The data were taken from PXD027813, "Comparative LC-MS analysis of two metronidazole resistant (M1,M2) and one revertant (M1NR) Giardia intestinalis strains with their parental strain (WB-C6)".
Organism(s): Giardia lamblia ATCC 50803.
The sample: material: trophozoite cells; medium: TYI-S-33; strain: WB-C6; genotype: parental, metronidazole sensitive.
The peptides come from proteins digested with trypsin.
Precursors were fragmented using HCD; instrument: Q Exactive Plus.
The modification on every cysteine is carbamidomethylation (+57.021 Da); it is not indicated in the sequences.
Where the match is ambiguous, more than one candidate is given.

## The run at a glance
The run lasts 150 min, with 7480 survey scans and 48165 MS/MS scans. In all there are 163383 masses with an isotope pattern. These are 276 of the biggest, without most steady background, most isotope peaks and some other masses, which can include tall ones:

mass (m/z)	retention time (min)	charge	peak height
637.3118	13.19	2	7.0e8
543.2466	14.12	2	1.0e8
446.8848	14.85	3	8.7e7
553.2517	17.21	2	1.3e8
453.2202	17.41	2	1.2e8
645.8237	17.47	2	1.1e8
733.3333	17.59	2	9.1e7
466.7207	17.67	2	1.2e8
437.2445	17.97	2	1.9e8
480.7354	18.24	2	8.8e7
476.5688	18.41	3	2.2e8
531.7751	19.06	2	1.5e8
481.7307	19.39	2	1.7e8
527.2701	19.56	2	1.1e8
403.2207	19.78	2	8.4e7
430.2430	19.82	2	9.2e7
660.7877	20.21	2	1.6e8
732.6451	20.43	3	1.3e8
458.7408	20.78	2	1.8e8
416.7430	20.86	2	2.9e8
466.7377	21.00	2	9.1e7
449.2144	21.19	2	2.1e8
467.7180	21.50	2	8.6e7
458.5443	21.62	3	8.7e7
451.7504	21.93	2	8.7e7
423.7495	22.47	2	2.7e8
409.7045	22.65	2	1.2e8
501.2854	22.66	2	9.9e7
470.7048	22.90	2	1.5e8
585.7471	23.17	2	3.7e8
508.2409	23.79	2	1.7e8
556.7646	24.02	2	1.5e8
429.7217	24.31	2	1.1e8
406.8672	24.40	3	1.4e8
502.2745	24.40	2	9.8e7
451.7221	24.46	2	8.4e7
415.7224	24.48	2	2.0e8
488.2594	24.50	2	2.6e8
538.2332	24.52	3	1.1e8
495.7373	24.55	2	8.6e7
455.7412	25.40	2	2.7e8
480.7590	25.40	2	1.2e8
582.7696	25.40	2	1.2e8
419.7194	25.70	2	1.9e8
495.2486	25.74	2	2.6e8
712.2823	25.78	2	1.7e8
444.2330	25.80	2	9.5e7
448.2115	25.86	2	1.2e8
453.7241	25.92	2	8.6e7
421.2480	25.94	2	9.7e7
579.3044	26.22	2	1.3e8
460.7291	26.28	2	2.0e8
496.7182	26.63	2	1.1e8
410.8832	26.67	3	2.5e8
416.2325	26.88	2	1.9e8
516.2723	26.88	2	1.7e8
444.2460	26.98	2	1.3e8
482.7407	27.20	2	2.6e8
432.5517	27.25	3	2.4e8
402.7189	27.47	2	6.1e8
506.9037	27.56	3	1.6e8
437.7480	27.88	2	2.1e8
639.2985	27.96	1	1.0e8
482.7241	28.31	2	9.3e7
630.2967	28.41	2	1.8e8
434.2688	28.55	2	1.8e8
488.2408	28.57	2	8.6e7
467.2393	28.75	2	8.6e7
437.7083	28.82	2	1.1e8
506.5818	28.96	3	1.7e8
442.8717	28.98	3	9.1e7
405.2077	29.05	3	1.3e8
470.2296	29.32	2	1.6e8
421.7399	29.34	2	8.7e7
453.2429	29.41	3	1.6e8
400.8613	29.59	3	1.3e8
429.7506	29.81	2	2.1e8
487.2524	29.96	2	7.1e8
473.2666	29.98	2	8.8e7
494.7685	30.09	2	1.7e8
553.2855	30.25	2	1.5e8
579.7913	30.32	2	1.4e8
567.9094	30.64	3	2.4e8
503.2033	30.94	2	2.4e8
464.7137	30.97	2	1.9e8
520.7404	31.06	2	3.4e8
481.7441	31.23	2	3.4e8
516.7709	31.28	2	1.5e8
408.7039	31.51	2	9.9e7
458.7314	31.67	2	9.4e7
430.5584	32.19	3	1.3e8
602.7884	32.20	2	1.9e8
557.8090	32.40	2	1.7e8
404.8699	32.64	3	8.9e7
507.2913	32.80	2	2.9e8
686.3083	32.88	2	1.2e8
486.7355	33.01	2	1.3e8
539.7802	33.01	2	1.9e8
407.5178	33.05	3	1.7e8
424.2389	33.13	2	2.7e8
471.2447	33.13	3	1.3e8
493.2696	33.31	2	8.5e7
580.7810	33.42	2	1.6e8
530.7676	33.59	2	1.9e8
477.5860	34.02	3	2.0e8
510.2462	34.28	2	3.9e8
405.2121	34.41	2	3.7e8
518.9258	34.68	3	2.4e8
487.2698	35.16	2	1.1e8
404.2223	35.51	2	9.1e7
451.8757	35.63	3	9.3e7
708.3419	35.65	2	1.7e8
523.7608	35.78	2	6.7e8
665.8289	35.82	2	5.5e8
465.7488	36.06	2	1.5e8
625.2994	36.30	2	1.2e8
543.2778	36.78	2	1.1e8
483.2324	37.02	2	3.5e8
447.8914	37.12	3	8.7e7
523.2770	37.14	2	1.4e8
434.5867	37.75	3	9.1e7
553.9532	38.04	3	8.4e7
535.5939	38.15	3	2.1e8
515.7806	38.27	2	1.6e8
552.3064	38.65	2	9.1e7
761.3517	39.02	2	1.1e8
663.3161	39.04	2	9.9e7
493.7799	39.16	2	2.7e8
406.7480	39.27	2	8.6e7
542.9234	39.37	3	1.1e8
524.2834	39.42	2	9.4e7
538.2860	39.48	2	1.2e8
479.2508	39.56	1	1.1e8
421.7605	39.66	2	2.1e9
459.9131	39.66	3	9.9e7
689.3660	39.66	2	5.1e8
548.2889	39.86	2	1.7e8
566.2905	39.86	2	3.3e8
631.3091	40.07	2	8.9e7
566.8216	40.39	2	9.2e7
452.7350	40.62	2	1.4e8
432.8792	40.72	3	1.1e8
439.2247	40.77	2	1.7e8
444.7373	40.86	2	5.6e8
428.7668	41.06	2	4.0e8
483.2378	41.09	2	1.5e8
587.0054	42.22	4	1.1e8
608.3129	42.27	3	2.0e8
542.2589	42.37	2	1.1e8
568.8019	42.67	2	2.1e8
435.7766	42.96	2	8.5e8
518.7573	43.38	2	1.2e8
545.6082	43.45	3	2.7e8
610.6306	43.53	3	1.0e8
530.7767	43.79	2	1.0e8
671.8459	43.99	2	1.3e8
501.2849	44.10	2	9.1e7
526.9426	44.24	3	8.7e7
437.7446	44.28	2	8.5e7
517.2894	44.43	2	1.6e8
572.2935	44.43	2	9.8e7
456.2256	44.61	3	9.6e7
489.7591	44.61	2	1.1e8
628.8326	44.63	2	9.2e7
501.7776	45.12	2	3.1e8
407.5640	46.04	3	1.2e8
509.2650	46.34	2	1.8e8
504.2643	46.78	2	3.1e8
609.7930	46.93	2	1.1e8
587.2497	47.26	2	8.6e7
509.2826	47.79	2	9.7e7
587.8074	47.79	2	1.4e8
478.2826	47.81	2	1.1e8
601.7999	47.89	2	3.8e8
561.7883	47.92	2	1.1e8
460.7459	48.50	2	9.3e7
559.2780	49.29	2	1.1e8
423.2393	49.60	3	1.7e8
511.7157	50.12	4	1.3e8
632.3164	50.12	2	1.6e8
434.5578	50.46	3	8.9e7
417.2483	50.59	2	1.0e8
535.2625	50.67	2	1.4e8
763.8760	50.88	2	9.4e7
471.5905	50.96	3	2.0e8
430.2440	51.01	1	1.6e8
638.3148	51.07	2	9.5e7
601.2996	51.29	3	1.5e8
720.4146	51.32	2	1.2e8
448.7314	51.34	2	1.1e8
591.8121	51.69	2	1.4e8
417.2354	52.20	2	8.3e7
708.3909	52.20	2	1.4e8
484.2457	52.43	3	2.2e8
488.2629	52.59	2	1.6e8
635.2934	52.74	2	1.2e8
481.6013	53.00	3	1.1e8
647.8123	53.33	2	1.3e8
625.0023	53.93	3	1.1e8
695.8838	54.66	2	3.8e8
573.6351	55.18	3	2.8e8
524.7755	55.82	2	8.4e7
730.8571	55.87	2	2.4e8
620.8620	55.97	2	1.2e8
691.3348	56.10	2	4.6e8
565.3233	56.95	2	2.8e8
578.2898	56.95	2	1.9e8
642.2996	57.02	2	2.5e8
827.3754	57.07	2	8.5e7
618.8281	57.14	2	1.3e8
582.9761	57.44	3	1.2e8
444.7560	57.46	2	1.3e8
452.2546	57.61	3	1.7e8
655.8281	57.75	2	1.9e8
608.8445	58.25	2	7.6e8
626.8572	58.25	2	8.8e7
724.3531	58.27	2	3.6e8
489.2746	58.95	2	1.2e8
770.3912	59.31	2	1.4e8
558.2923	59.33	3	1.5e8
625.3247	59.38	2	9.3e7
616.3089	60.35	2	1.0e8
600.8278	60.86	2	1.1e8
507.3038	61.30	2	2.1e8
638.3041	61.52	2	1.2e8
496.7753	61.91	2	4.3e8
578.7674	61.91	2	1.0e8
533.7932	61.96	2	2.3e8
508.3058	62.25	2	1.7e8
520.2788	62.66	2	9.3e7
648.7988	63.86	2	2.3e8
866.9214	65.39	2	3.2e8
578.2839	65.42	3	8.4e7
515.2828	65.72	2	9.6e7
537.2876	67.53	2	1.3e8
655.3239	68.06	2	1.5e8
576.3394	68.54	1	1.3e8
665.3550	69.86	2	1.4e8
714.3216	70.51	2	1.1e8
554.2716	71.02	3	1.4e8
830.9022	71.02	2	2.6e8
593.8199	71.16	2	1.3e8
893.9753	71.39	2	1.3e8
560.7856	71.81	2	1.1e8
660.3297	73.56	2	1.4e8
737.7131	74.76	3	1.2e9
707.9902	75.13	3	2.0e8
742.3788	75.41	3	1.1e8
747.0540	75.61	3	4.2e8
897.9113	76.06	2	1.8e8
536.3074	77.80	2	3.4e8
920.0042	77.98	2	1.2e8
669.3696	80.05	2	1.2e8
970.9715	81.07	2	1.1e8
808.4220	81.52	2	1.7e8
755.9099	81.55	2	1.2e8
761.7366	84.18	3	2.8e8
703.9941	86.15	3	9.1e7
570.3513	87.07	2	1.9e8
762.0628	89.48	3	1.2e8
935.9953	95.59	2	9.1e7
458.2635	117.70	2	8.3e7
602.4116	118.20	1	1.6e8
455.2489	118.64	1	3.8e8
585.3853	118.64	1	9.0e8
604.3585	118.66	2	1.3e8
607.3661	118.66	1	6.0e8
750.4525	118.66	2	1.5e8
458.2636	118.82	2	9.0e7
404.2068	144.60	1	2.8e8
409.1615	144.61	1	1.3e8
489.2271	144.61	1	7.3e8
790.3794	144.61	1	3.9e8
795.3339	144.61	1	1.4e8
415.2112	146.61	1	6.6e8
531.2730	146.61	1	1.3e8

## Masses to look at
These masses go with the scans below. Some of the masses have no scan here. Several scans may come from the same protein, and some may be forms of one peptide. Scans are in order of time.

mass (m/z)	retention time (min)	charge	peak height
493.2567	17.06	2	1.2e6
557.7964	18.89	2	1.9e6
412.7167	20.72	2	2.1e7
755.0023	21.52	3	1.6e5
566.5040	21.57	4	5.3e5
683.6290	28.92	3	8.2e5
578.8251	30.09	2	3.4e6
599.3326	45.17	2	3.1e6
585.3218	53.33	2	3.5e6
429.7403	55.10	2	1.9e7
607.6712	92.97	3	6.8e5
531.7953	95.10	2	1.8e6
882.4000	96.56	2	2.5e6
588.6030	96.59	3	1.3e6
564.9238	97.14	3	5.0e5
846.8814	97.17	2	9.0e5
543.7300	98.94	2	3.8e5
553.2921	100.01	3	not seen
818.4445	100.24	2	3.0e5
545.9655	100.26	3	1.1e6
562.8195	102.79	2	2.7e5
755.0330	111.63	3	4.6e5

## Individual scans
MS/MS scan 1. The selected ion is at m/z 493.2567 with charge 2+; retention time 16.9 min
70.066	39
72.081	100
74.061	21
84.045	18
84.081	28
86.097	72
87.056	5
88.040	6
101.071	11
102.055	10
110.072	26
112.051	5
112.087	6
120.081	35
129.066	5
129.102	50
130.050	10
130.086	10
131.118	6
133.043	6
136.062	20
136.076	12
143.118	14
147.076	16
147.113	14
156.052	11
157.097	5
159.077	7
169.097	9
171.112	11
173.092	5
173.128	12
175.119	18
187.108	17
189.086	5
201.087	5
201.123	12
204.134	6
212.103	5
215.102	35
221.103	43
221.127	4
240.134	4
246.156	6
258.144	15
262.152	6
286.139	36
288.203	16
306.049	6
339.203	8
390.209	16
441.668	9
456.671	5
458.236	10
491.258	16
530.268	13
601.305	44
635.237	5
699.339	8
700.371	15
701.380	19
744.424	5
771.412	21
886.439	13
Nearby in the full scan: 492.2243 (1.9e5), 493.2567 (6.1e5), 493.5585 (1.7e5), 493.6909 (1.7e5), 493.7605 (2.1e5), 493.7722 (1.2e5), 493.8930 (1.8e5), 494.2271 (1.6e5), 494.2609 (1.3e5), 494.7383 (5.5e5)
Fragment ions: 72.081 (immonium V), 601.305 (y6+), 70.066 (immonium P), 286.139 (b3+), 215.102 (b2+), 771.412 (y8+), 175.119 (y1+), 187.108 (a2+), 700.371 (y7+), 258.144 (a3+), 886.439 (y9+), 530.268 (y5+), 88.040 (immonium D), 112.087 (immonium R-NH3), 87.056 (immonium N)
First choice: VDAVANSGPR [99%]

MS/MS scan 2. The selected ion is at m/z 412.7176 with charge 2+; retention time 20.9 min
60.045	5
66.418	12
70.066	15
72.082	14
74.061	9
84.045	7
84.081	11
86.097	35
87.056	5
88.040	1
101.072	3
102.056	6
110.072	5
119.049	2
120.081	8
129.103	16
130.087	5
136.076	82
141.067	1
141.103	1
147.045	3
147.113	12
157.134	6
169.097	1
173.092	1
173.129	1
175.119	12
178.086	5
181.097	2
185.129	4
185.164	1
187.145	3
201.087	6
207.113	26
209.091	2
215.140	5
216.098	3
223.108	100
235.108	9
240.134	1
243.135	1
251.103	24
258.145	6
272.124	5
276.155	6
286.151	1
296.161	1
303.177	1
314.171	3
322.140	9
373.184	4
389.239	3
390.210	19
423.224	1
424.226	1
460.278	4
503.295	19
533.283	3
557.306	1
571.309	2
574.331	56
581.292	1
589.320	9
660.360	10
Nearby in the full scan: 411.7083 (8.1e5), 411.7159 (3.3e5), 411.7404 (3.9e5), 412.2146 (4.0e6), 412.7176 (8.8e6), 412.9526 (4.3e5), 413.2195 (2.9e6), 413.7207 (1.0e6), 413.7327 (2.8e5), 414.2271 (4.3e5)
Fragment ions: 223.108 (a2+), 136.076 (immonium Y), 574.331 (y5+), 86.097 (immonium L/I), 207.113 (YA-CO internal), 251.103 (b2+), 503.295 (y4+), 390.210 (y3+), 175.119 (y1+), 322.140 (b3+), 235.108 (YA internal), 84.045 (immonium Q-NH3), 157.134 (AI-CO internal), 60.045 (a1+), 185.129 (AI internal), 373.184 (y3-NH3+), 101.072 (immonium Q), 216.098 (SQ internal), 286.151 (y2-NH3+), 303.177 (y2+), 557.306 (y5-NH3+)
First choice: SYAISQR [99%]

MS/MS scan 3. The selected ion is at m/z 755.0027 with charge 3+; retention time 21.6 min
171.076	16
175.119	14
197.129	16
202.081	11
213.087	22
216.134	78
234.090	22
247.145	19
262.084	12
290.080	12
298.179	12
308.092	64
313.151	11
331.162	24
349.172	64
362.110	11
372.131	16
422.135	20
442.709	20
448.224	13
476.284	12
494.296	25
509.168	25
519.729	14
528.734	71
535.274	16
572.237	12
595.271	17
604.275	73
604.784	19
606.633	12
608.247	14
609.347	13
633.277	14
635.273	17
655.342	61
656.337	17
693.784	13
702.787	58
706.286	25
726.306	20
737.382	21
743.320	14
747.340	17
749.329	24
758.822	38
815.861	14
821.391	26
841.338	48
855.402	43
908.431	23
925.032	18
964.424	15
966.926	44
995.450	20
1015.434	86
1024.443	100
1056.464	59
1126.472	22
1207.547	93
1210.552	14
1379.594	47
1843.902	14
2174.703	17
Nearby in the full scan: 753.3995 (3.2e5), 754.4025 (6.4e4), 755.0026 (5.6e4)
Fragment ions: 1024.443 (y20++), 1207.547 (y12+), 1015.434 (y20-H2O++), 216.134 (b2+), 604.275 (y12++), 528.734 (b10++), 349.172 (y3+), 1056.464 (b10+), 1379.594 (y14+), 966.926 (y19++), 758.822 (y15++), 821.391 (y8+), 749.329 (precursor-NH3+++), 331.162 (b3+), 908.431 (y9+), 213.087 (DP internal), 442.709 (b8++), 995.450 (y10+), 595.271 (y12-H2O++), 747.340 (b7+), 535.274 (y5+), 519.729 (b10-H2O++), 313.151 (b3-H2O+)
First choice: SKDSESIHGDPDSSANTSVSDK [90%]

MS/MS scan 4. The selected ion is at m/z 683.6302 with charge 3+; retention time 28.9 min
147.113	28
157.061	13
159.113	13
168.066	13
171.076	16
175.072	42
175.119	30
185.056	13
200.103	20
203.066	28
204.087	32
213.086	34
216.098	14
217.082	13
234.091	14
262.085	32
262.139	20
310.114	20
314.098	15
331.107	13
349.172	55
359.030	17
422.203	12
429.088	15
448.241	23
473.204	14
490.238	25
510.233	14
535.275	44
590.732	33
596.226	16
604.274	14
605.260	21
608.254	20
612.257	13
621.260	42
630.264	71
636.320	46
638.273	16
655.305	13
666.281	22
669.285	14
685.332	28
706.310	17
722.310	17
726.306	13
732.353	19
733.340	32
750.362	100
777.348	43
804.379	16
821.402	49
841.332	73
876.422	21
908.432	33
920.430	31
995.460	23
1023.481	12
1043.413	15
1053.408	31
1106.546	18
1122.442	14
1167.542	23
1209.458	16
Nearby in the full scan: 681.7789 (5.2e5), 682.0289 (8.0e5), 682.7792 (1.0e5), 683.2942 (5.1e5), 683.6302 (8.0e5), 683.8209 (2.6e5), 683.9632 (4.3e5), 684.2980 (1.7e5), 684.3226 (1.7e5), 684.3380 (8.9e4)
Fragment ions: 750.362 (y7+), 841.332 (b8+), 349.172 (y3+), 821.402 (y8+), 636.320 (y6+), 535.275 (y5+), 175.072 (a2+), 213.086 (DP internal), 908.432 (y9+), 733.340 (y7-NH3+), 1053.408 (b10+), 147.113 (y1+), 203.066 (b2+), 448.241 (y4+), 995.460 (y10+), 310.114 (HGD internal), 262.139 (y2+), 732.353 (y7-H2O+), 1209.458 (b12-H2O+), 804.379 (y8-NH3+), 314.098 (b3-H2O+), 1122.442 (b11-H2O+), 604.274 (y12++), 216.098 (NT internal), 669.285 (b6+), 217.082 (SE internal), 726.306 (b7+), 185.056 (b2-H2O+)
First choice: DSESIHGDPDSSANTSVSDK isolated at M+1 [99%]

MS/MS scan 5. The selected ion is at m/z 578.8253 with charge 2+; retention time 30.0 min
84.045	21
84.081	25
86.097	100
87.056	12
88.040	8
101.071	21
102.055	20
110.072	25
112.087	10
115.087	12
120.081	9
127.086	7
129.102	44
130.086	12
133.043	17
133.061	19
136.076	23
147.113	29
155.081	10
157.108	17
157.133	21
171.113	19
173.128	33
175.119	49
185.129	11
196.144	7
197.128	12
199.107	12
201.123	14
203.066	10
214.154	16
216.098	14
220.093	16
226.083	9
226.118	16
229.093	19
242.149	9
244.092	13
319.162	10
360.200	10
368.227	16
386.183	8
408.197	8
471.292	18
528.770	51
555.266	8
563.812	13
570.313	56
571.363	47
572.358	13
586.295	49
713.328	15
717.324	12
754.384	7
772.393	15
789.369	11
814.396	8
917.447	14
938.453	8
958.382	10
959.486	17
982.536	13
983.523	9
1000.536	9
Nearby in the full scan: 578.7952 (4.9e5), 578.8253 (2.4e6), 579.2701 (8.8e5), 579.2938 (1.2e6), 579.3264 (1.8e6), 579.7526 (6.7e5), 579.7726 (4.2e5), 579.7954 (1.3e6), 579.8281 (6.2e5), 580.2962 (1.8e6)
Fragment ions: 86.097 (immonium L/I), 570.313 (precursor-NH3++), 175.119 (y1+), 586.295 (b5+), 571.363 (y5+), 101.071 (immonium Q), 84.045 (immonium Q-NH3), 157.108 (y1-H2O+), 368.227 (y3-NH3+), 772.393 (b7+), 982.536 (b9+), 112.087 (immonium R-NH3), 1000.536 (y9+), 983.523 (y9-NH3+), 88.040 (immonium D), 754.384 (b7-H2O+)
First choice: RQSVDVSPLR [90%]

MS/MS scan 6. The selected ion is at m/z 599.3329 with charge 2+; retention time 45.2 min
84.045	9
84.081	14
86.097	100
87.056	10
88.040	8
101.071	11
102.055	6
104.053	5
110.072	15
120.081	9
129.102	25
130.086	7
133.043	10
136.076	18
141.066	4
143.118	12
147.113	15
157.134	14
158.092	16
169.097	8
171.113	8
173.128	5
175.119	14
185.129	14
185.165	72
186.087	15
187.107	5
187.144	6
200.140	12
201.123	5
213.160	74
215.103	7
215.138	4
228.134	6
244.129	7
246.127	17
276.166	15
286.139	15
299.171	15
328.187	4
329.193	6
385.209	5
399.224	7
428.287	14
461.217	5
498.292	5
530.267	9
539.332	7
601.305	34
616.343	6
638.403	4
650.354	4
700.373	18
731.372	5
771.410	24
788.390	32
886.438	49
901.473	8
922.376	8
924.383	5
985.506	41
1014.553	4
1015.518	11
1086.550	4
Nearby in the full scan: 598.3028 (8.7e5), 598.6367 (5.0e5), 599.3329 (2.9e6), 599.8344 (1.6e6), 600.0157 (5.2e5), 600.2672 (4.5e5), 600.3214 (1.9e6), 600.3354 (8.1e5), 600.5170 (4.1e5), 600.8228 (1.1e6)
Compared with scan 1, the neutral mass is about 212.15 Da heavier. The peaks in common include scan 1's y1+, y5+, y6+, y7+, y8+ and y9+. Shifted by that mass: that scan's b3+ to 498.292 (b5+ here).
Fragment ions: 86.097 (immonium L/I), 213.160 (b2+), 185.165 (a2+), 886.438 (y9+), 985.506 (y10+), 601.305 (y6+), 771.410 (y8+), 700.373 (y7+), 158.092 (y1-NH3+), 186.087 (AN internal), 286.139 (VDA internal), 175.119 (y1+), 143.118 (AV-CO internal), 87.056 (immonium N), 530.267 (y5+), 88.040 (immonium D), 171.113 (AV internal), 399.224 (LVDA internal), 215.103 (VD internal), 329.193 (y3+), 385.209 (VDAV internal), 498.292 (b5+), 187.107 (VD-CO internal), 328.187 (LVD internal)
First choice: VLVDAVANSGPR [99%]

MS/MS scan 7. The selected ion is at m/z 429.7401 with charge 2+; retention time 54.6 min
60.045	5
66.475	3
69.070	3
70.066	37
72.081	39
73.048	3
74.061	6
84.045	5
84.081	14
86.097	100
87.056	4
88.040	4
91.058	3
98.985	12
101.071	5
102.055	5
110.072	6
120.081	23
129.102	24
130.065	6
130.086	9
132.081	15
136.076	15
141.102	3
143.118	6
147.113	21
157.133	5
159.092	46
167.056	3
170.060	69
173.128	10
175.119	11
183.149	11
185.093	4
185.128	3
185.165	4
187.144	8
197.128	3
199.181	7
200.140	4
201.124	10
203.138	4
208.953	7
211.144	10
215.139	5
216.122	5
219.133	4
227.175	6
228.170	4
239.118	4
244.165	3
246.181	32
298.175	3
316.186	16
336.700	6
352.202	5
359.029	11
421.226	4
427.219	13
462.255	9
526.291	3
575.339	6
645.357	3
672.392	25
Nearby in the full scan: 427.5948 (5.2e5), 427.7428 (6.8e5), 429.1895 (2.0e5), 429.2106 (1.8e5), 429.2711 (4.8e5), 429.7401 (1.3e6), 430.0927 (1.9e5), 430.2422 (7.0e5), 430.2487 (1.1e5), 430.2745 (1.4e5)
Fragment ions: 86.097 (immonium L/I), 159.092 (immonium W), 72.081 (immonium V), 70.066 (immonium P), 246.181 (y2+), 672.392 (y6+), 129.102 (y1-H2O+), 147.113 (y1+), 84.081 (immonium K-NH3), 427.219 (PLTD internal), 183.149 (PL-CO internal), 211.144 (PL internal), 462.255 (y4+), 130.086 (y1-NH3+), 187.144 (LT-CO internal), 74.061 (immonium T), 575.339 (y5+), 336.700 (y6++), 215.139 (LT internal), 88.040 (immonium D), 228.170 (y2-H2O+), 421.226 (precursor-NH3++), 197.128 (LT-H2O internal)
First choice: WPLTDVK [99%]

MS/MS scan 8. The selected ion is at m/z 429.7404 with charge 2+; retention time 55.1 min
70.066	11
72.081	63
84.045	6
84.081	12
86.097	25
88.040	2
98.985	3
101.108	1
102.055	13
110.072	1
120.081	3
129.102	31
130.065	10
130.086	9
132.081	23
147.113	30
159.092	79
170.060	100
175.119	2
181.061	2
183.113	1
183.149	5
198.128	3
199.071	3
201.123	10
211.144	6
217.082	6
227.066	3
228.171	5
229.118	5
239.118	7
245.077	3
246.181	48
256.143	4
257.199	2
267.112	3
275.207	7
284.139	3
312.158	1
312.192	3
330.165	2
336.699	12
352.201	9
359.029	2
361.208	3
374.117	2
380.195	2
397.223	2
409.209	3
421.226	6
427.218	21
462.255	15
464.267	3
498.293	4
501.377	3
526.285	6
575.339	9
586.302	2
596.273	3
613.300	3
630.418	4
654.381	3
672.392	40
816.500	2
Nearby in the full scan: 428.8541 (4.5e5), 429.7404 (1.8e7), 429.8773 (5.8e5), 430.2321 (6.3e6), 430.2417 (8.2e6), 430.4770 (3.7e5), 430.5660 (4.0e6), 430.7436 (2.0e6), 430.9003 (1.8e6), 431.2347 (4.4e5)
The same precursor as scan 7. Shared peaks include that scan's y1+, y2+, y4+, y5+, y6+ and y6++.
Fragment ions: 159.092 (immonium W), 72.081 (immonium V), 246.181 (y2+), 672.392 (y6+), 129.102 (y1-H2O+), 147.113 (y1+), 86.097 (immonium L/I), 427.218 (PLTD internal), 462.255 (y4+), 84.081 (immonium K-NH3), 336.699 (y6++), 70.066 (immonium P), 575.339 (y5+), 130.086 (y1-NH3+), 211.144 (PL internal), 421.226 (precursor-NH3++), 526.285 (PLTDV internal), 217.082 (TD internal), 183.149 (PL-CO internal), 228.171 (y2-H2O+), 256.143 (a2+), 312.192 (PLT internal), 361.208 (y3+), 199.071 (TD-H2O internal), 654.381 (y6-H2O+), 284.139 (b2+), 613.300 (b5+), 330.165 (LTD internal), 88.040 (immonium D), 397.223 (b3+), 101.108 (immonium K)
First choice: WPLTDVK [99%]

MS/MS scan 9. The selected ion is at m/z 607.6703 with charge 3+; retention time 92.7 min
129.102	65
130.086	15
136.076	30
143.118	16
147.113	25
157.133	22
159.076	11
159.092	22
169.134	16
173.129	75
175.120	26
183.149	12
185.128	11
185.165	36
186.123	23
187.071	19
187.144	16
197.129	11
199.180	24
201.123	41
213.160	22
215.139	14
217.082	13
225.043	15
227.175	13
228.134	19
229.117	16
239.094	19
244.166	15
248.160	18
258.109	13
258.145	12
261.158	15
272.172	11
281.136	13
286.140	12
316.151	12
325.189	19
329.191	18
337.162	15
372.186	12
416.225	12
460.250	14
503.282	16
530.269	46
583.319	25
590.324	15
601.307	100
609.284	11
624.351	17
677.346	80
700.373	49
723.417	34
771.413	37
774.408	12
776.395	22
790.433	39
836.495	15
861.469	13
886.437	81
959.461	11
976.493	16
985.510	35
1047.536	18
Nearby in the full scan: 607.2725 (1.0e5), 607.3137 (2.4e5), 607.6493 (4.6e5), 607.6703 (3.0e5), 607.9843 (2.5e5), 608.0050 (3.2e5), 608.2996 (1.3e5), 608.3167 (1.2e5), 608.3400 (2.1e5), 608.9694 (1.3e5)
Relative to scan 6, the neutral mass is about 623.34 Da heavier. Recurring here: that scan's y1+, y3+, y5+, y6+, y7+, y8+, y9+ and y10+. Shifted by that mass: scan 6's b2+ to 836.495 (b8+ here).
Fragment ions: 601.307 (y6+), 886.437 (y9+), 700.373 (y7+), 530.269 (y5+), 771.413 (y8+), 985.510 (y10+), 723.417 (b7+), 175.120 (y1+), 186.123 (b2+), 325.189 (PVQ internal), 329.191 (y3+), 624.351 (b6+), 836.495 (b8+), 590.324 (y12-H2O++), 286.140 (VDA internal), 372.186 (VANS internal), 416.225 (y4+), 272.172 (y2+)
First choice: GKNPVQVLVDAVANSGPR [99%]

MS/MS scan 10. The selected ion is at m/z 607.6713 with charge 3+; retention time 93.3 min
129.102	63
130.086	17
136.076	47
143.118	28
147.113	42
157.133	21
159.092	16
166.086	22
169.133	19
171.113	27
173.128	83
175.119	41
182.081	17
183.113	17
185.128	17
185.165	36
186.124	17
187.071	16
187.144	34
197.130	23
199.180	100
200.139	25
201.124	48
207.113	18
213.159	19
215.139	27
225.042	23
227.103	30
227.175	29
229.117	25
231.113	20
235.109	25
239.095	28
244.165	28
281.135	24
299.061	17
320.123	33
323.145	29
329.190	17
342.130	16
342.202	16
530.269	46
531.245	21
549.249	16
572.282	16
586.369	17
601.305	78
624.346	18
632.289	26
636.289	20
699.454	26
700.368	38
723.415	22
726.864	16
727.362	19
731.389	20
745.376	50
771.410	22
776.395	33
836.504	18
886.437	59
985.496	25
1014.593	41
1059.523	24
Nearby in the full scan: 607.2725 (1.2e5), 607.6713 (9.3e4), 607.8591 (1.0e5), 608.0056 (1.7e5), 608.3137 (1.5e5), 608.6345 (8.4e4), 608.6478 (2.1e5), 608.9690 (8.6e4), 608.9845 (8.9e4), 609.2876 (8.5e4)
The same precursor as scan 9. Recurring here: scan 9's y1+, y3+, y5+, y6+, y7+, y8+, y9+ and y10+.
Fragment ions: 601.305 (y6+), 886.437 (y9+), 530.269 (y5+), 175.119 (y1+), 700.368 (y7+), 985.496 (y10+), 771.410 (y8+), 723.415 (b7+), 836.504 (b8+), 624.346 (b6+), 186.124 (b2+), 329.190 (y3+)
First choice: GKNPVQVLVDAVANSGPR [99%]

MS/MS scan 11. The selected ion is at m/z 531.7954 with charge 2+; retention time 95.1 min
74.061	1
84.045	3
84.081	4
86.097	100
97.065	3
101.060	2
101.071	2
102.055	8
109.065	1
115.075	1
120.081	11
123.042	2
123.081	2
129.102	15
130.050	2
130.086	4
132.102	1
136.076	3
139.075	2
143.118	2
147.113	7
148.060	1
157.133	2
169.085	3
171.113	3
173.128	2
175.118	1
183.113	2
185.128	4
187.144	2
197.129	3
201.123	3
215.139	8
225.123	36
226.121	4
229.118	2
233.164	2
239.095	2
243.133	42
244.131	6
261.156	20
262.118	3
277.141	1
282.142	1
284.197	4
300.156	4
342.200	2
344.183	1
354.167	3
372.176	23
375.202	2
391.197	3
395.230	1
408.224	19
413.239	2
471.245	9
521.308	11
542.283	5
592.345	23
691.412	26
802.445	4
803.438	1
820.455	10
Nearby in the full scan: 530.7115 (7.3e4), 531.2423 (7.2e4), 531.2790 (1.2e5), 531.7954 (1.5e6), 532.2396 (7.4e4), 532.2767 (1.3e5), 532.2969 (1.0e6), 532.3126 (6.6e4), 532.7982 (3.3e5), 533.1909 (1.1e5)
Fragment ions: 86.097 (immonium L/I), 243.133 (b2+), 225.123 (b2-H2O+), 691.412 (y6+), 592.345 (y5+), 372.176 (b3+), 261.156 (y2+), 408.224 (y3+), 129.102 (y1-H2O+), 120.081 (immonium F), 521.308 (y4+), 820.455 (y7+), 471.245 (b4+), 215.139 (a2+), 102.055 (a1+), 147.113 (y1+), 244.131 (y2-NH3+), 542.283 (b5+), 84.081 (immonium K-NH3), 300.156 (EVA internal), 185.128 (AL internal), 284.197 (VAL internal), 130.086 (y1-NH3+), 201.123 (EV-CO internal), 391.197 (y3-NH3+), 262.118 (FN internal), 84.045 (immonium E-H2O), 171.113 (VA internal), 354.167 (b3-H2O+), 130.050 (b1+), 143.118 (VA-CO internal), 157.133 (AL-CO internal), 413.239 (LEVA internal), 342.200 (LEV internal), 375.202 (LFN internal), 229.118 (EV internal), 344.183 (a3+), 282.142 (EVA-H2O internal)
First choice: [Acetyl]-SLEVALFNK [99%]

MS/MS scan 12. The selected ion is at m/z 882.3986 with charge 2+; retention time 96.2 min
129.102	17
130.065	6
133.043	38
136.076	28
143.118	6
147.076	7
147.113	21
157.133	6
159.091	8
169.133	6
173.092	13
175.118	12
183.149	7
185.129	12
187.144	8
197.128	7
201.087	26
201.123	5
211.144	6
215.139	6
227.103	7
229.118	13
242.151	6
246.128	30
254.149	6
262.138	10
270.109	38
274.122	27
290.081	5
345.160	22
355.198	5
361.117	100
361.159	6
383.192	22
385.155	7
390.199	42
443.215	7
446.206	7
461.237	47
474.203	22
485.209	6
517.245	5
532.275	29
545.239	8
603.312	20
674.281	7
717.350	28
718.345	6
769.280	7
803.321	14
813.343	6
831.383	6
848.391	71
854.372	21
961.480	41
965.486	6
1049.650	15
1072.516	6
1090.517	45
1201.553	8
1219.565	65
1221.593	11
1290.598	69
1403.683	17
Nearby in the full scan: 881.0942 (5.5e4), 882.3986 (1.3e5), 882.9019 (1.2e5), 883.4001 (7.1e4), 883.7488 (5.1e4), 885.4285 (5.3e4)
Fragment ions: 361.117 (b3+), 848.391 (y9+), 1290.598 (y13+), 1219.565 (y12+), 461.237 (y5+), 1090.517 (y11+), 390.199 (y4+), 961.480 (y10+), 133.043 (immonium C(cam)), 246.128 (CL-CO internal), 532.275 (y6+), 717.350 (y8+), 274.122 (CL internal), 201.087 (b2+), 474.203 (b4+), 345.160 (CLA internal), 147.113 (y1+), 603.312 (y7+), 129.102 (y1-H2O+), 1403.683 (y14+), 803.321 (b7+), 173.092 (a2+), 185.129 (LA internal), 262.138 (y2+), 545.239 (b5+), 1201.553 (y12-H2O+), 446.206 (a4+), 674.281 (b6+), 443.215 (LAEE internal), 157.133 (LA-CO internal), 1072.516 (y11-H2O+), 517.245 (a5+), 290.081 (EC internal)
First choice: AECLAEEIMNAAAGADK [99%]

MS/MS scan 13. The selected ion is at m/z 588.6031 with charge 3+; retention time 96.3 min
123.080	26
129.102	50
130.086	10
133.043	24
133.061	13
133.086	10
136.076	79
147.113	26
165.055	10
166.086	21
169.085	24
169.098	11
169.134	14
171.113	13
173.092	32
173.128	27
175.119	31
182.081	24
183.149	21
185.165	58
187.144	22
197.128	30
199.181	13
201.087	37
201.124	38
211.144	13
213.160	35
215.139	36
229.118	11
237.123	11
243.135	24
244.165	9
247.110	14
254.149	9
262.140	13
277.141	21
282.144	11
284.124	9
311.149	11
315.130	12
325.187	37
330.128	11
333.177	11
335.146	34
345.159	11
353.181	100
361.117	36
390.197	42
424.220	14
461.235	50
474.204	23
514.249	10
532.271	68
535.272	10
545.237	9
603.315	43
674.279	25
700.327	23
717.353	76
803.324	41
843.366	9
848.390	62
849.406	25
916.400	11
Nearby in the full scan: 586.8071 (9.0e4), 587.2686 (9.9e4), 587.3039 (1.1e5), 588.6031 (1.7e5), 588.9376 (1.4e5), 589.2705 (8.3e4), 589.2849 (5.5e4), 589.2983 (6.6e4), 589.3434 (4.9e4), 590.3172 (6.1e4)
Same neutral mass as scan 12, at another charge and at about the same time. Recurring here: that scan's y1+, y2+, y4+, y5+, y6+, y7+, y8+ and y9+.
Fragment ions: 717.353 (y8+), 532.271 (y6+), 848.390 (y9+), 129.102 (y1-H2O+), 461.235 (y5+), 603.315 (y7+), 390.197 (y4+), 803.324 (b7+), 201.087 (b2+), 361.117 (b3+), 173.092 (a2+), 147.113 (y1+), 674.279 (b6+), 133.043 (immonium C(cam)), 474.204 (b4+), 700.327 (y8-NH3+), 262.140 (y2+), 315.130 (AGAD internal), 333.177 (y3+), 330.128 (AEE internal), 345.159 (CLA internal), 916.400 (b8+), 130.086 (y1-NH3+), 545.237 (b5+)
First choice: AECLAEEIMNAAAGADK [99%]

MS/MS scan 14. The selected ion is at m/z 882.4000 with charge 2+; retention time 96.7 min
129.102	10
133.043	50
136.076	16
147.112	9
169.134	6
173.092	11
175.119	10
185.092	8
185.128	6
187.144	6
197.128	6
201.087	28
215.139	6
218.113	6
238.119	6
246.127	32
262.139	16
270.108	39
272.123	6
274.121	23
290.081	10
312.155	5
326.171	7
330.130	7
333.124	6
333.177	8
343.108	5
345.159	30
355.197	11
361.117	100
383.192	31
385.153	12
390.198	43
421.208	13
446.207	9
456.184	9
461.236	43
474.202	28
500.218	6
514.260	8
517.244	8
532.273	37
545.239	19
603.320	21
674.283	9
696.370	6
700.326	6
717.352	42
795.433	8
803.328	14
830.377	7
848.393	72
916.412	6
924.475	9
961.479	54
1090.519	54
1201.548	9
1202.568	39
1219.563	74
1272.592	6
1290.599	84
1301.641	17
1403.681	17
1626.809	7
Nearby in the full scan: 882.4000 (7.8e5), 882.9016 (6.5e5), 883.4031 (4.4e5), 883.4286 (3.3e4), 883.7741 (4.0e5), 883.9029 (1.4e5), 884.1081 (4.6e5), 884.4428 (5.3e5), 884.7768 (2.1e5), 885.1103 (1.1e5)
The same neutral mass as scan 13, in a different charge state and at about the same time. The peaks in common include scan 13's y1+, y2+, y3+, y4+, y5+, y6+, y8+ and y9+.
Fragment ions: 361.117 (b3+), 1290.599 (y13+), 1219.563 (y12+), 848.393 (y9+), 961.479 (y10+), 1090.519 (y11+), 133.043 (immonium C(cam)), 390.198 (y4+), 461.236 (y5+), 717.352 (y8+), 532.273 (y6+), 246.127 (CL-CO internal), 345.159 (CLA internal), 201.087 (b2+), 474.202 (b4+), 274.121 (CL internal), 545.239 (b5+), 1403.681 (y14+), 262.139 (y2+), 803.328 (b7+), 173.092 (a2+), 290.081 (EC internal), 129.102 (y1-H2O+), 147.112 (y1+), 674.283 (b6+), 1201.548 (y12-H2O+), 446.207 (a4+), 517.244 (a5+), 333.177 (y3+), 514.260 (y6-H2O+), 330.130 (AEE internal), 830.377 (y9-H2O+), 333.124 (a3+), 916.412 (b8+), 185.128 (LA internal), 1272.592 (y13-H2O+), 700.326 (y8-NH3+), 343.108 (b3-H2O+)
First choice: AECLAEEIMNAAAGADK [99%]

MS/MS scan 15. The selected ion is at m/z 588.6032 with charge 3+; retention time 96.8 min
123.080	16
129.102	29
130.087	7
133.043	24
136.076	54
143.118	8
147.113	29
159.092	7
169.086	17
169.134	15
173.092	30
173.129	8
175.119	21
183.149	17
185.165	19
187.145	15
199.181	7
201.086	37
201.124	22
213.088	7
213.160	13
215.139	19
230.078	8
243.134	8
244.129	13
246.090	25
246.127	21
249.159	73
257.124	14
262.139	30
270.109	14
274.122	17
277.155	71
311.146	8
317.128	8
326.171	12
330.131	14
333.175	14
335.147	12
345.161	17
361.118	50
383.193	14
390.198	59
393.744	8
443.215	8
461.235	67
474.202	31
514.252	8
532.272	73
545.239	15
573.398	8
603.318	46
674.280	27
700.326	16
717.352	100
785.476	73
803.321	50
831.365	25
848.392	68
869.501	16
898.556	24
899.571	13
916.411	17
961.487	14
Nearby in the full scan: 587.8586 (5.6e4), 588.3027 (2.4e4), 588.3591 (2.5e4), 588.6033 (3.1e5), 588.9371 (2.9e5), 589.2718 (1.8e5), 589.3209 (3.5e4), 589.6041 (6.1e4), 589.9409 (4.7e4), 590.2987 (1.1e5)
Same precursor as scan 13. The peaks in common include scan 13's y1+, y2+, y3+, y4+, y5+, y6+, y8+ and y9+.
Fragment ions: 717.352 (y8+), 532.272 (y6+), 848.392 (y9+), 461.235 (y5+), 390.198 (y4+), 361.118 (b3+), 803.321 (b7+), 201.086 (b2+), 474.202 (b4+), 262.139 (y2+), 173.092 (a2+), 129.102 (y1-H2O+), 147.113 (y1+), 674.280 (b6+), 831.365 (y9-NH3+), 246.090 (MN internal), 133.043 (immonium C(cam)), 246.127 (CL-CO internal), 215.139 (EI-CO internal), 274.122 (CL internal), 345.161 (CLA internal), 916.411 (b8+), 700.326 (y8-NH3+), 545.239 (b5+), 333.175 (y3+), 330.131 (AEE internal), 257.124 (NAA internal), 244.129 (y2-H2O+), 317.128 (MNA internal), 443.215 (LAEE internal), 243.134 (EI internal), 130.087 (y1-NH3+)
First choice: AECLAEEIMNAAAGADK [99%]

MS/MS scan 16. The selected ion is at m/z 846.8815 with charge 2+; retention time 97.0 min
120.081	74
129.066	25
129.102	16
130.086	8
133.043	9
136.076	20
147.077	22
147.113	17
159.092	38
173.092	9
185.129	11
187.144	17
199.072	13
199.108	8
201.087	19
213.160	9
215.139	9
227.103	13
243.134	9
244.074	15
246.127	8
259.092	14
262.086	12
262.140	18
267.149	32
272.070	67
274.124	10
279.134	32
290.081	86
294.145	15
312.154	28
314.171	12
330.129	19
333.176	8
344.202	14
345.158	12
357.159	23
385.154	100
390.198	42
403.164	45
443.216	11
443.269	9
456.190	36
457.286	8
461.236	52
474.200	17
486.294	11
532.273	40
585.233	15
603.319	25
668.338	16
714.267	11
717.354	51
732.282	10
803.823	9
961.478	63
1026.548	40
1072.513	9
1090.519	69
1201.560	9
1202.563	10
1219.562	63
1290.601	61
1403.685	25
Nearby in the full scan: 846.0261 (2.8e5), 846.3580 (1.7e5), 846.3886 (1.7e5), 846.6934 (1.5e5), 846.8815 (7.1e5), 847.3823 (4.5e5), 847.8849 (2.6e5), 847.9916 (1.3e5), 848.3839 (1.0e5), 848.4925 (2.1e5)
Relative to scan 12, the neutral mass is about 71.03 Da lighter. Recurring here: scan 12's y5+, y6+, y8+, y10+, y11+, y12+, y13+ and y14+. Shifted by that mass: that scan's b3+ to 290.081 (b2+ here), b4+ to 403.164 (b3+ here), b5+ to 474.200 (b4+ here), b7+ to 732.282 (b6+ here).
Fragment ions: 385.154 (b3-H2O+), 290.081 (b2+), 1090.519 (y11+), 272.070 (b2-H2O+), 1219.562 (y12+), 961.478 (y10+), 1290.601 (y13+), 461.236 (y5+), 717.354 (y8+), 403.164 (b3+), 390.198 (y4+), 532.273 (y6+), 456.190 (b4-H2O+), 1403.685 (y14+), 129.066 (AG internal), 330.129 (AEE internal), 201.087 (AE internal), 262.140 (y2+), 474.200 (b4+), 147.113 (y1+), 129.102 (y1-H2O+), 585.233 (b5-H2O+), 259.092 (EE internal), 345.158 (CLA internal), 262.086 (a2+), 314.171 (LAE internal), 443.216 (LAEE internal), 185.129 (LA internal), 732.282 (b6+), 274.124 (CL internal), 1202.563 (y12-H2O+ iso1), 215.139 (EI-CO internal), 133.043 (immonium C(cam)), 243.134 (EI internal), 173.092 (AE-CO internal), 1072.513 (y11-H2O+), 1201.560 (y12-H2O+), 246.127 (CL-CO internal), 130.086 (y1-NH3+), 333.176 (y3+)
First choice: ECLAEEIMNAAAGADK [99%]

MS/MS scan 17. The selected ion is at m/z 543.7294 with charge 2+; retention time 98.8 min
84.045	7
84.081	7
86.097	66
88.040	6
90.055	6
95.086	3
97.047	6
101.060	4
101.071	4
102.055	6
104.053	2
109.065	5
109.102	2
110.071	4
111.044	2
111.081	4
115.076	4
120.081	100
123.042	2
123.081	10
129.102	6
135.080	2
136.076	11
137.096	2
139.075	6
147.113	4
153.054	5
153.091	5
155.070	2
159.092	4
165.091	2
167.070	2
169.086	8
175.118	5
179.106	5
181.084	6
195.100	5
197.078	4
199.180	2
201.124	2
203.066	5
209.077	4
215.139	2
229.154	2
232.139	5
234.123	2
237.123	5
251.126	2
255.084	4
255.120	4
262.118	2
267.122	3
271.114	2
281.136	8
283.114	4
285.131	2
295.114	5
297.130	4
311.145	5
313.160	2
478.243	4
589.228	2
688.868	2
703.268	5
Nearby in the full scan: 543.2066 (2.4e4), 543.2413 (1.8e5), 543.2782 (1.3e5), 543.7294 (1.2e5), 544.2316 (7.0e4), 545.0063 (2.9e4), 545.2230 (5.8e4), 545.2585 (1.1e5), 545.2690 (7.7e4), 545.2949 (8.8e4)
Fragment ions: 120.081 (immonium F), 90.055 (y1+), 88.040 (immonium D), 237.123 (y2+), 703.268 (b6+), 589.228 (PDNFD internal)
First choice: NPDNFDFFA [90%]

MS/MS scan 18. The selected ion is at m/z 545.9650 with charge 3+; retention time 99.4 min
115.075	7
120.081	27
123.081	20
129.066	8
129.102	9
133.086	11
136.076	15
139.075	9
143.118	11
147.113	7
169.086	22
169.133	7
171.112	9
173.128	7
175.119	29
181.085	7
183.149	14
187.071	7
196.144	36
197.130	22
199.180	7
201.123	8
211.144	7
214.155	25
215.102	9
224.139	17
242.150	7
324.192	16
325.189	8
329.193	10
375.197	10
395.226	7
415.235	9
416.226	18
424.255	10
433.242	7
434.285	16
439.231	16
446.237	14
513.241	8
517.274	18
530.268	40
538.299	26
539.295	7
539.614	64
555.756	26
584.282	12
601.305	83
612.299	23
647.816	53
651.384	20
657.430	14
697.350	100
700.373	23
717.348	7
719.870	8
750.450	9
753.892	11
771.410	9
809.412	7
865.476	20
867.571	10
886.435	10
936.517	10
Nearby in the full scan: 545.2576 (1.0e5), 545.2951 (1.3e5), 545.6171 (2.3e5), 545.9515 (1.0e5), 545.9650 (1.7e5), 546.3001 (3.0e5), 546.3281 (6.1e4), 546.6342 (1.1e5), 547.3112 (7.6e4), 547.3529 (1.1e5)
Against scan 9, the neutral mass is about 185.12 Da lighter. Shared peaks include scan 9's y1+, y3+, y4+, y5+, y6+, y7+, y8+ and y9+. Moved by the same mass: that scan's b6+ to 439.231 (b4+ here), b7+ to 538.299 (b5+ here), b8+ to 651.384 (b6+ here).
Fragment ions: 601.305 (y6+), 530.268 (y5+), 175.119 (y1+), 538.299 (b5+), 700.373 (y7+), 865.476 (b8+), 651.384 (b6+), 416.226 (y4+), 439.231 (b4+), 584.282 (y6-NH3+), 886.435 (y9+), 329.193 (y3+), 936.517 (b9+), 424.255 (PVQV internal), 771.410 (y8+), 750.450 (b7+), 325.189 (PVQ internal), 513.241 (y5-NH3+), 242.150 (AVA internal)
First choice: NPVQVLVDAVANSGPR [99%]

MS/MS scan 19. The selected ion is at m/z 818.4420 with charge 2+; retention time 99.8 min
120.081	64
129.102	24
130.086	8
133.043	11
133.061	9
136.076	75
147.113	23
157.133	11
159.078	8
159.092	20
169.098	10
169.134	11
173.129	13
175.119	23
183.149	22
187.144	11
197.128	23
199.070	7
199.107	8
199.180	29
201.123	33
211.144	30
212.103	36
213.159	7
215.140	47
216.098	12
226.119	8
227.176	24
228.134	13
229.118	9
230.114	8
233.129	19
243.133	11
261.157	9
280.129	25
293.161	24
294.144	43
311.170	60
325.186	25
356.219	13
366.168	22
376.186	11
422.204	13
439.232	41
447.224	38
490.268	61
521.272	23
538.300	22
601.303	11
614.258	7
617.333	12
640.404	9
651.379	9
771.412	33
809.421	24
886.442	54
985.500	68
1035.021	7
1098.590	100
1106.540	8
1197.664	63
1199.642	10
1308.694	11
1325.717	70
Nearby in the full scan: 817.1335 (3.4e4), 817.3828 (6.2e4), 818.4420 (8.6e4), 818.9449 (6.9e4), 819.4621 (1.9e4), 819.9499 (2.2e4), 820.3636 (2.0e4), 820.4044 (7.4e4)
The same neutral mass as scan 18, in a different charge state and at about the same time. Recurring here: that scan's b4+, b5+, b6+, y1+, y6+, y8+ and y9+.
Fragment ions: 1098.590 (y11+), 1325.717 (y13+), 985.500 (y10+), 1197.664 (y12+), 311.170 (b3+), 886.442 (y9+), 294.144 (b3-NH3+), 439.232 (b4+), 212.103 (b2+), 771.412 (y8+), 325.186 (PVQ internal), 293.161 (b3-H2O+), 175.119 (y1+), 521.272 (b5-NH3+), 197.128 (PV internal), 538.300 (b5+), 422.204 (b4-NH3+), 228.134 (VQ internal), 1308.694 (y13-NH3+), 169.134 (PV-CO internal), 601.303 (y6+), 651.379 (b6+), 213.159 (VL internal)
First choice: NPVQVLVDAVANSGPR [99%]

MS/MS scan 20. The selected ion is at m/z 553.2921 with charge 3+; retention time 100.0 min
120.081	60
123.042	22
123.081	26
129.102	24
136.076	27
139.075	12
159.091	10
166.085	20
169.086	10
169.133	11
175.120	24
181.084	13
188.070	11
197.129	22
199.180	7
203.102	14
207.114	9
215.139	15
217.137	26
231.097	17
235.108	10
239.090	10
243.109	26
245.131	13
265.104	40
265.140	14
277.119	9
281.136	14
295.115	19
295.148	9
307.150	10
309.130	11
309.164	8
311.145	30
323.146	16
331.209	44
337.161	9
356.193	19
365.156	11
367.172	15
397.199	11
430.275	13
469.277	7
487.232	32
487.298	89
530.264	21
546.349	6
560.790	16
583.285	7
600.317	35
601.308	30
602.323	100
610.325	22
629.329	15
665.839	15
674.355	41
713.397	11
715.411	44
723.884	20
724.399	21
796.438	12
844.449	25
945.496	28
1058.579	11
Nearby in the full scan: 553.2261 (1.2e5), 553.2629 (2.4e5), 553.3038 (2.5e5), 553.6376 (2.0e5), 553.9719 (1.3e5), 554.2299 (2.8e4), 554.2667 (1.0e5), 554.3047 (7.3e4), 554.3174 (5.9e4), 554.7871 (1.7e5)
Fragment ions: 674.355 (y13++), 601.308 (y6+), 175.120 (y1+), 610.325 (y12++), 530.264 (y5+), 723.884 (y14++), 560.790 (y11++), 665.839 (y13-NH3++), 583.285 (y6-H2O+)
First choice: NPVQVLVDAVANSGPR plus a sodium ion in place of a proton (+21.982 Da), site not determined [40%]

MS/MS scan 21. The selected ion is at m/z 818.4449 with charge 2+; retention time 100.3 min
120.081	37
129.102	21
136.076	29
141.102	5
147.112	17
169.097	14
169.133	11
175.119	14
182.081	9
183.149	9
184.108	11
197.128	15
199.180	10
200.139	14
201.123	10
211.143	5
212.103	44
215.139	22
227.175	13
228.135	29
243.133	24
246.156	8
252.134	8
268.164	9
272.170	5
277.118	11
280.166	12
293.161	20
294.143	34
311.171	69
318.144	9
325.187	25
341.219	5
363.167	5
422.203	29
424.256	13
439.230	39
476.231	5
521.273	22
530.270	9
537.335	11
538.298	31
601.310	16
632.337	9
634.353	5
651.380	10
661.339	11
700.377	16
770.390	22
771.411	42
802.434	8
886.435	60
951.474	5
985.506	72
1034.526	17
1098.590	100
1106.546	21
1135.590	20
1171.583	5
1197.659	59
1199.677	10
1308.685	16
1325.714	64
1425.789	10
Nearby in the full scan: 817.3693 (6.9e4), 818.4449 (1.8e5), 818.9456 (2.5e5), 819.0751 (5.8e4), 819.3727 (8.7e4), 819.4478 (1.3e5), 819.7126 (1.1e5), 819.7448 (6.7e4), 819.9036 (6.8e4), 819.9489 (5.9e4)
Same neutral mass as scan 18, in a different charge state. The peaks in common include that scan's b5+, b6+, y1+, y5+, y6+, y7+, y8+ and y9+.
Fragment ions: 1098.590 (y11+), 985.506 (y10+), 311.171 (b3+), 1325.714 (y13+), 886.435 (y9+), 1197.659 (y12+), 212.103 (b2+), 771.411 (y8+), 439.230 (b4+), 294.143 (b3-NH3+), 538.298 (b5+), 228.135 (VQ internal), 422.203 (b4-NH3+), 325.187 (PVQ internal), 521.273 (b5-NH3+), 293.161 (b3-H2O+), 601.310 (y6+), 1308.685 (y13-NH3+), 700.377 (y7+), 197.128 (PV internal), 175.119 (y1+), 200.139 (VQ-CO internal), 424.256 (PVQV internal), 169.133 (PV-CO internal), 184.108 (a2+), 537.335 (PVQVL internal), 651.380 (b6+), 530.270 (y5+), 272.170 (y2+), 634.353 (b6-NH3+), 341.219 (QVL internal)
First choice: NPVQVLVDAVANSGPR [99%]

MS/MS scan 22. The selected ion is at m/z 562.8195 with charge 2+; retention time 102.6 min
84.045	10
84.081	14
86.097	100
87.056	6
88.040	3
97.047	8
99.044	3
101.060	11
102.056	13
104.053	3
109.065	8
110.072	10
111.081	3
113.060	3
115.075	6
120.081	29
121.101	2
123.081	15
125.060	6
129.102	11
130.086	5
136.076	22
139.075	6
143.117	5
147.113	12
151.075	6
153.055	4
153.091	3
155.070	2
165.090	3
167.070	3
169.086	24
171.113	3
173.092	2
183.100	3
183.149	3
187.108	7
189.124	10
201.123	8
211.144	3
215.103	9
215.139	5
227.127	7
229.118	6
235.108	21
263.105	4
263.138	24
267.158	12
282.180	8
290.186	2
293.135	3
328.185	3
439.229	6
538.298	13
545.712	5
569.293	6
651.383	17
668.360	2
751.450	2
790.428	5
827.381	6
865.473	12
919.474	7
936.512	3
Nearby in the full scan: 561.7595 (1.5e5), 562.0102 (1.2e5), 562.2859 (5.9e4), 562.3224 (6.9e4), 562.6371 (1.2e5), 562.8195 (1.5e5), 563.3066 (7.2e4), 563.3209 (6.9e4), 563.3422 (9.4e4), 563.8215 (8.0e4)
Relative to scan 19, this peptide measures about 511.25 Da lighter. Recurring here: that scan's b4+, b5+ and b6+.
Fragment ions: 86.097 (immonium L/I), 651.383 (b6+), 538.298 (b5+), 865.473 (b8+), 189.124 (y2+), 84.045 (immonium Q-NH3), 87.056 (a1+), 439.229 (b4+), 171.113 (y2-H2O+), 88.040 (immonium D), 936.512 (b9+), 328.185 (LVD internal)
First choice: NPVQVLVDAVA [70%]

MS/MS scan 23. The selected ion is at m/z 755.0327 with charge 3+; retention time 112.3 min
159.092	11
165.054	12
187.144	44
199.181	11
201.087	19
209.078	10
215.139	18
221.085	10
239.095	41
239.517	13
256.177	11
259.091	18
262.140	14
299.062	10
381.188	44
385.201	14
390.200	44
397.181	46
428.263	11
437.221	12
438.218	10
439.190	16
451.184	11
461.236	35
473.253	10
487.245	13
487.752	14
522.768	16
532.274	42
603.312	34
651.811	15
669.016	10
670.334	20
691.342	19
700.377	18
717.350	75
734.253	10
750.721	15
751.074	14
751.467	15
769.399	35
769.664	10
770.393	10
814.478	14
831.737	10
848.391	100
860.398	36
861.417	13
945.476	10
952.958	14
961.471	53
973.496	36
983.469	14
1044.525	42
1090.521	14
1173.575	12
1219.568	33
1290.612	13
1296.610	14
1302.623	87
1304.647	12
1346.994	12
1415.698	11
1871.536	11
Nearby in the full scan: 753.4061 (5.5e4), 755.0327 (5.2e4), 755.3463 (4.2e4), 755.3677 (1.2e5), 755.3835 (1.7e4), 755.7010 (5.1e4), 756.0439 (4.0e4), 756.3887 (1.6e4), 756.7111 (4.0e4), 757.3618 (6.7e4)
Against scan 15, this peptide measures about 499.29 Da heavier. Shared peaks include that scan's y2+, y4+, y5+, y6+, y8+ and y9+. Shifted by that mass: scan 15's b2+ to 700.377 (b6+ here), b3+ to 860.398 (b7+ here), b4+ to 973.496 (b8+ here), b5+ to 1044.525 (b9+ here), b6+ to 1173.575 (b10+ here).
Fragment ions: 848.391 (y9+), 1302.623 (b11+), 717.350 (y8+), 961.471 (y10+), 390.200 (y4+), 1044.525 (b9+), 532.274 (y6+), 973.496 (b8+), 860.398 (b7+), 461.236 (y5+), 603.312 (y7+), 1219.568 (y12+), 201.087 (AE internal), 700.377 (b6+), 259.091 (EE internal), 522.768 (b9++), 651.811 (b11++), 1090.521 (y11+), 262.140 (y2+), 487.245 (b8++), 1290.612 (y13+), 1173.575 (b10+), 256.177 (b2+), 1415.698 (b12+)
First choice: VRPFAECLAEEIMNAAAGADK [99%]

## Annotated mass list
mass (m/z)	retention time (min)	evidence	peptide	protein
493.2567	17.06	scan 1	VDAVANSGPR	Ribosomal protein S5 (A8BZD3)
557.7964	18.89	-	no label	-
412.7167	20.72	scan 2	SYAISQR	Ribosomal protein S5 (A8BZD3)
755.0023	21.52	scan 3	SKDSESIHGDPDSSANTSVSDK	Uncharacterized protein (A8B2Q6)
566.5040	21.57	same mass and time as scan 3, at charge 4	SKDSESIHGDPDSSANTSVSDK	Uncharacterized protein (A8B2Q6)
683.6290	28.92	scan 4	DSESIHGDPDSSANTSVSDK isolated at M+1	Uncharacterized protein (A8B2Q6)
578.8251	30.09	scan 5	RQSVDVSPLR	Ribosomal protein S5 (A8BZD3)
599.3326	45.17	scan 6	VLVDAVANSGPR	Ribosomal protein S5 (A8BZD3)
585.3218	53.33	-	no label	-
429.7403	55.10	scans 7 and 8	WPLTDVK	Ribosomal protein S5 (A8BZD3)
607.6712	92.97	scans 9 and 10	GKNPVQVLVDAVANSGPR	Ribosomal protein S5 (A8BZD3)
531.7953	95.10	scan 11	[Acetyl]-SLEVALFNK	Ribosomal protein S5 (A8BZD3)
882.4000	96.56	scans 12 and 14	AECLAEEIMNAAAGADK	Ribosomal protein S5 (A8BZD3)
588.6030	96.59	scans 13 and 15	AECLAEEIMNAAAGADK	Ribosomal protein S5 (A8BZD3)
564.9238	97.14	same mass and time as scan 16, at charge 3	ECLAEEIMNAAAGADK	Ribosomal protein S5 (A8BZD3)
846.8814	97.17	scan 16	ECLAEEIMNAAAGADK	Ribosomal protein S5 (A8BZD3)
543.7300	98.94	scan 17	NPDNFDFFA	Uncharacterized protein (A8B2Q6)
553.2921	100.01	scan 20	NPVQVLVDAVANSGPR plus a sodium ion in place of a proton (+21.982 Da), site not determined (only a guess)	Ribosomal protein S5 (A8BZD3), if the peptide is right
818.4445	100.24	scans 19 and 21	NPVQVLVDAVANSGPR	Ribosomal protein S5 (A8BZD3)
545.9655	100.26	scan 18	NPVQVLVDAVANSGPR	Ribosomal protein S5 (A8BZD3)
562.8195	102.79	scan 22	NPVQVLVDAVA (uncertain)	Ribosomal protein S5 (A8BZD3), if the peptide is right
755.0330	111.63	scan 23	VRPFAECLAEEIMNAAAGADK	Ribosomal protein S5 (A8BZD3)

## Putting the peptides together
- Scans 1, 2, 5, 6, 7, 8, 9, 10, 11, 12, 13, 14, 15, 16, 18, 19, 21 and 23: 11 peptides of Ribosomal protein S5 (GL50803_0012981, A8BZD3). These scans cover residues 2-17, 91-108, 122-131 and 152-179 of its 190 residues. Scans 20 and 22 may belong here too.
- Scans 3, 4 and 17: 3 peptides of Uncharacterized protein (GL50803_00137746, A8B2Q6). These scans cover residues 113-134 and 547-555 of its 555 residues.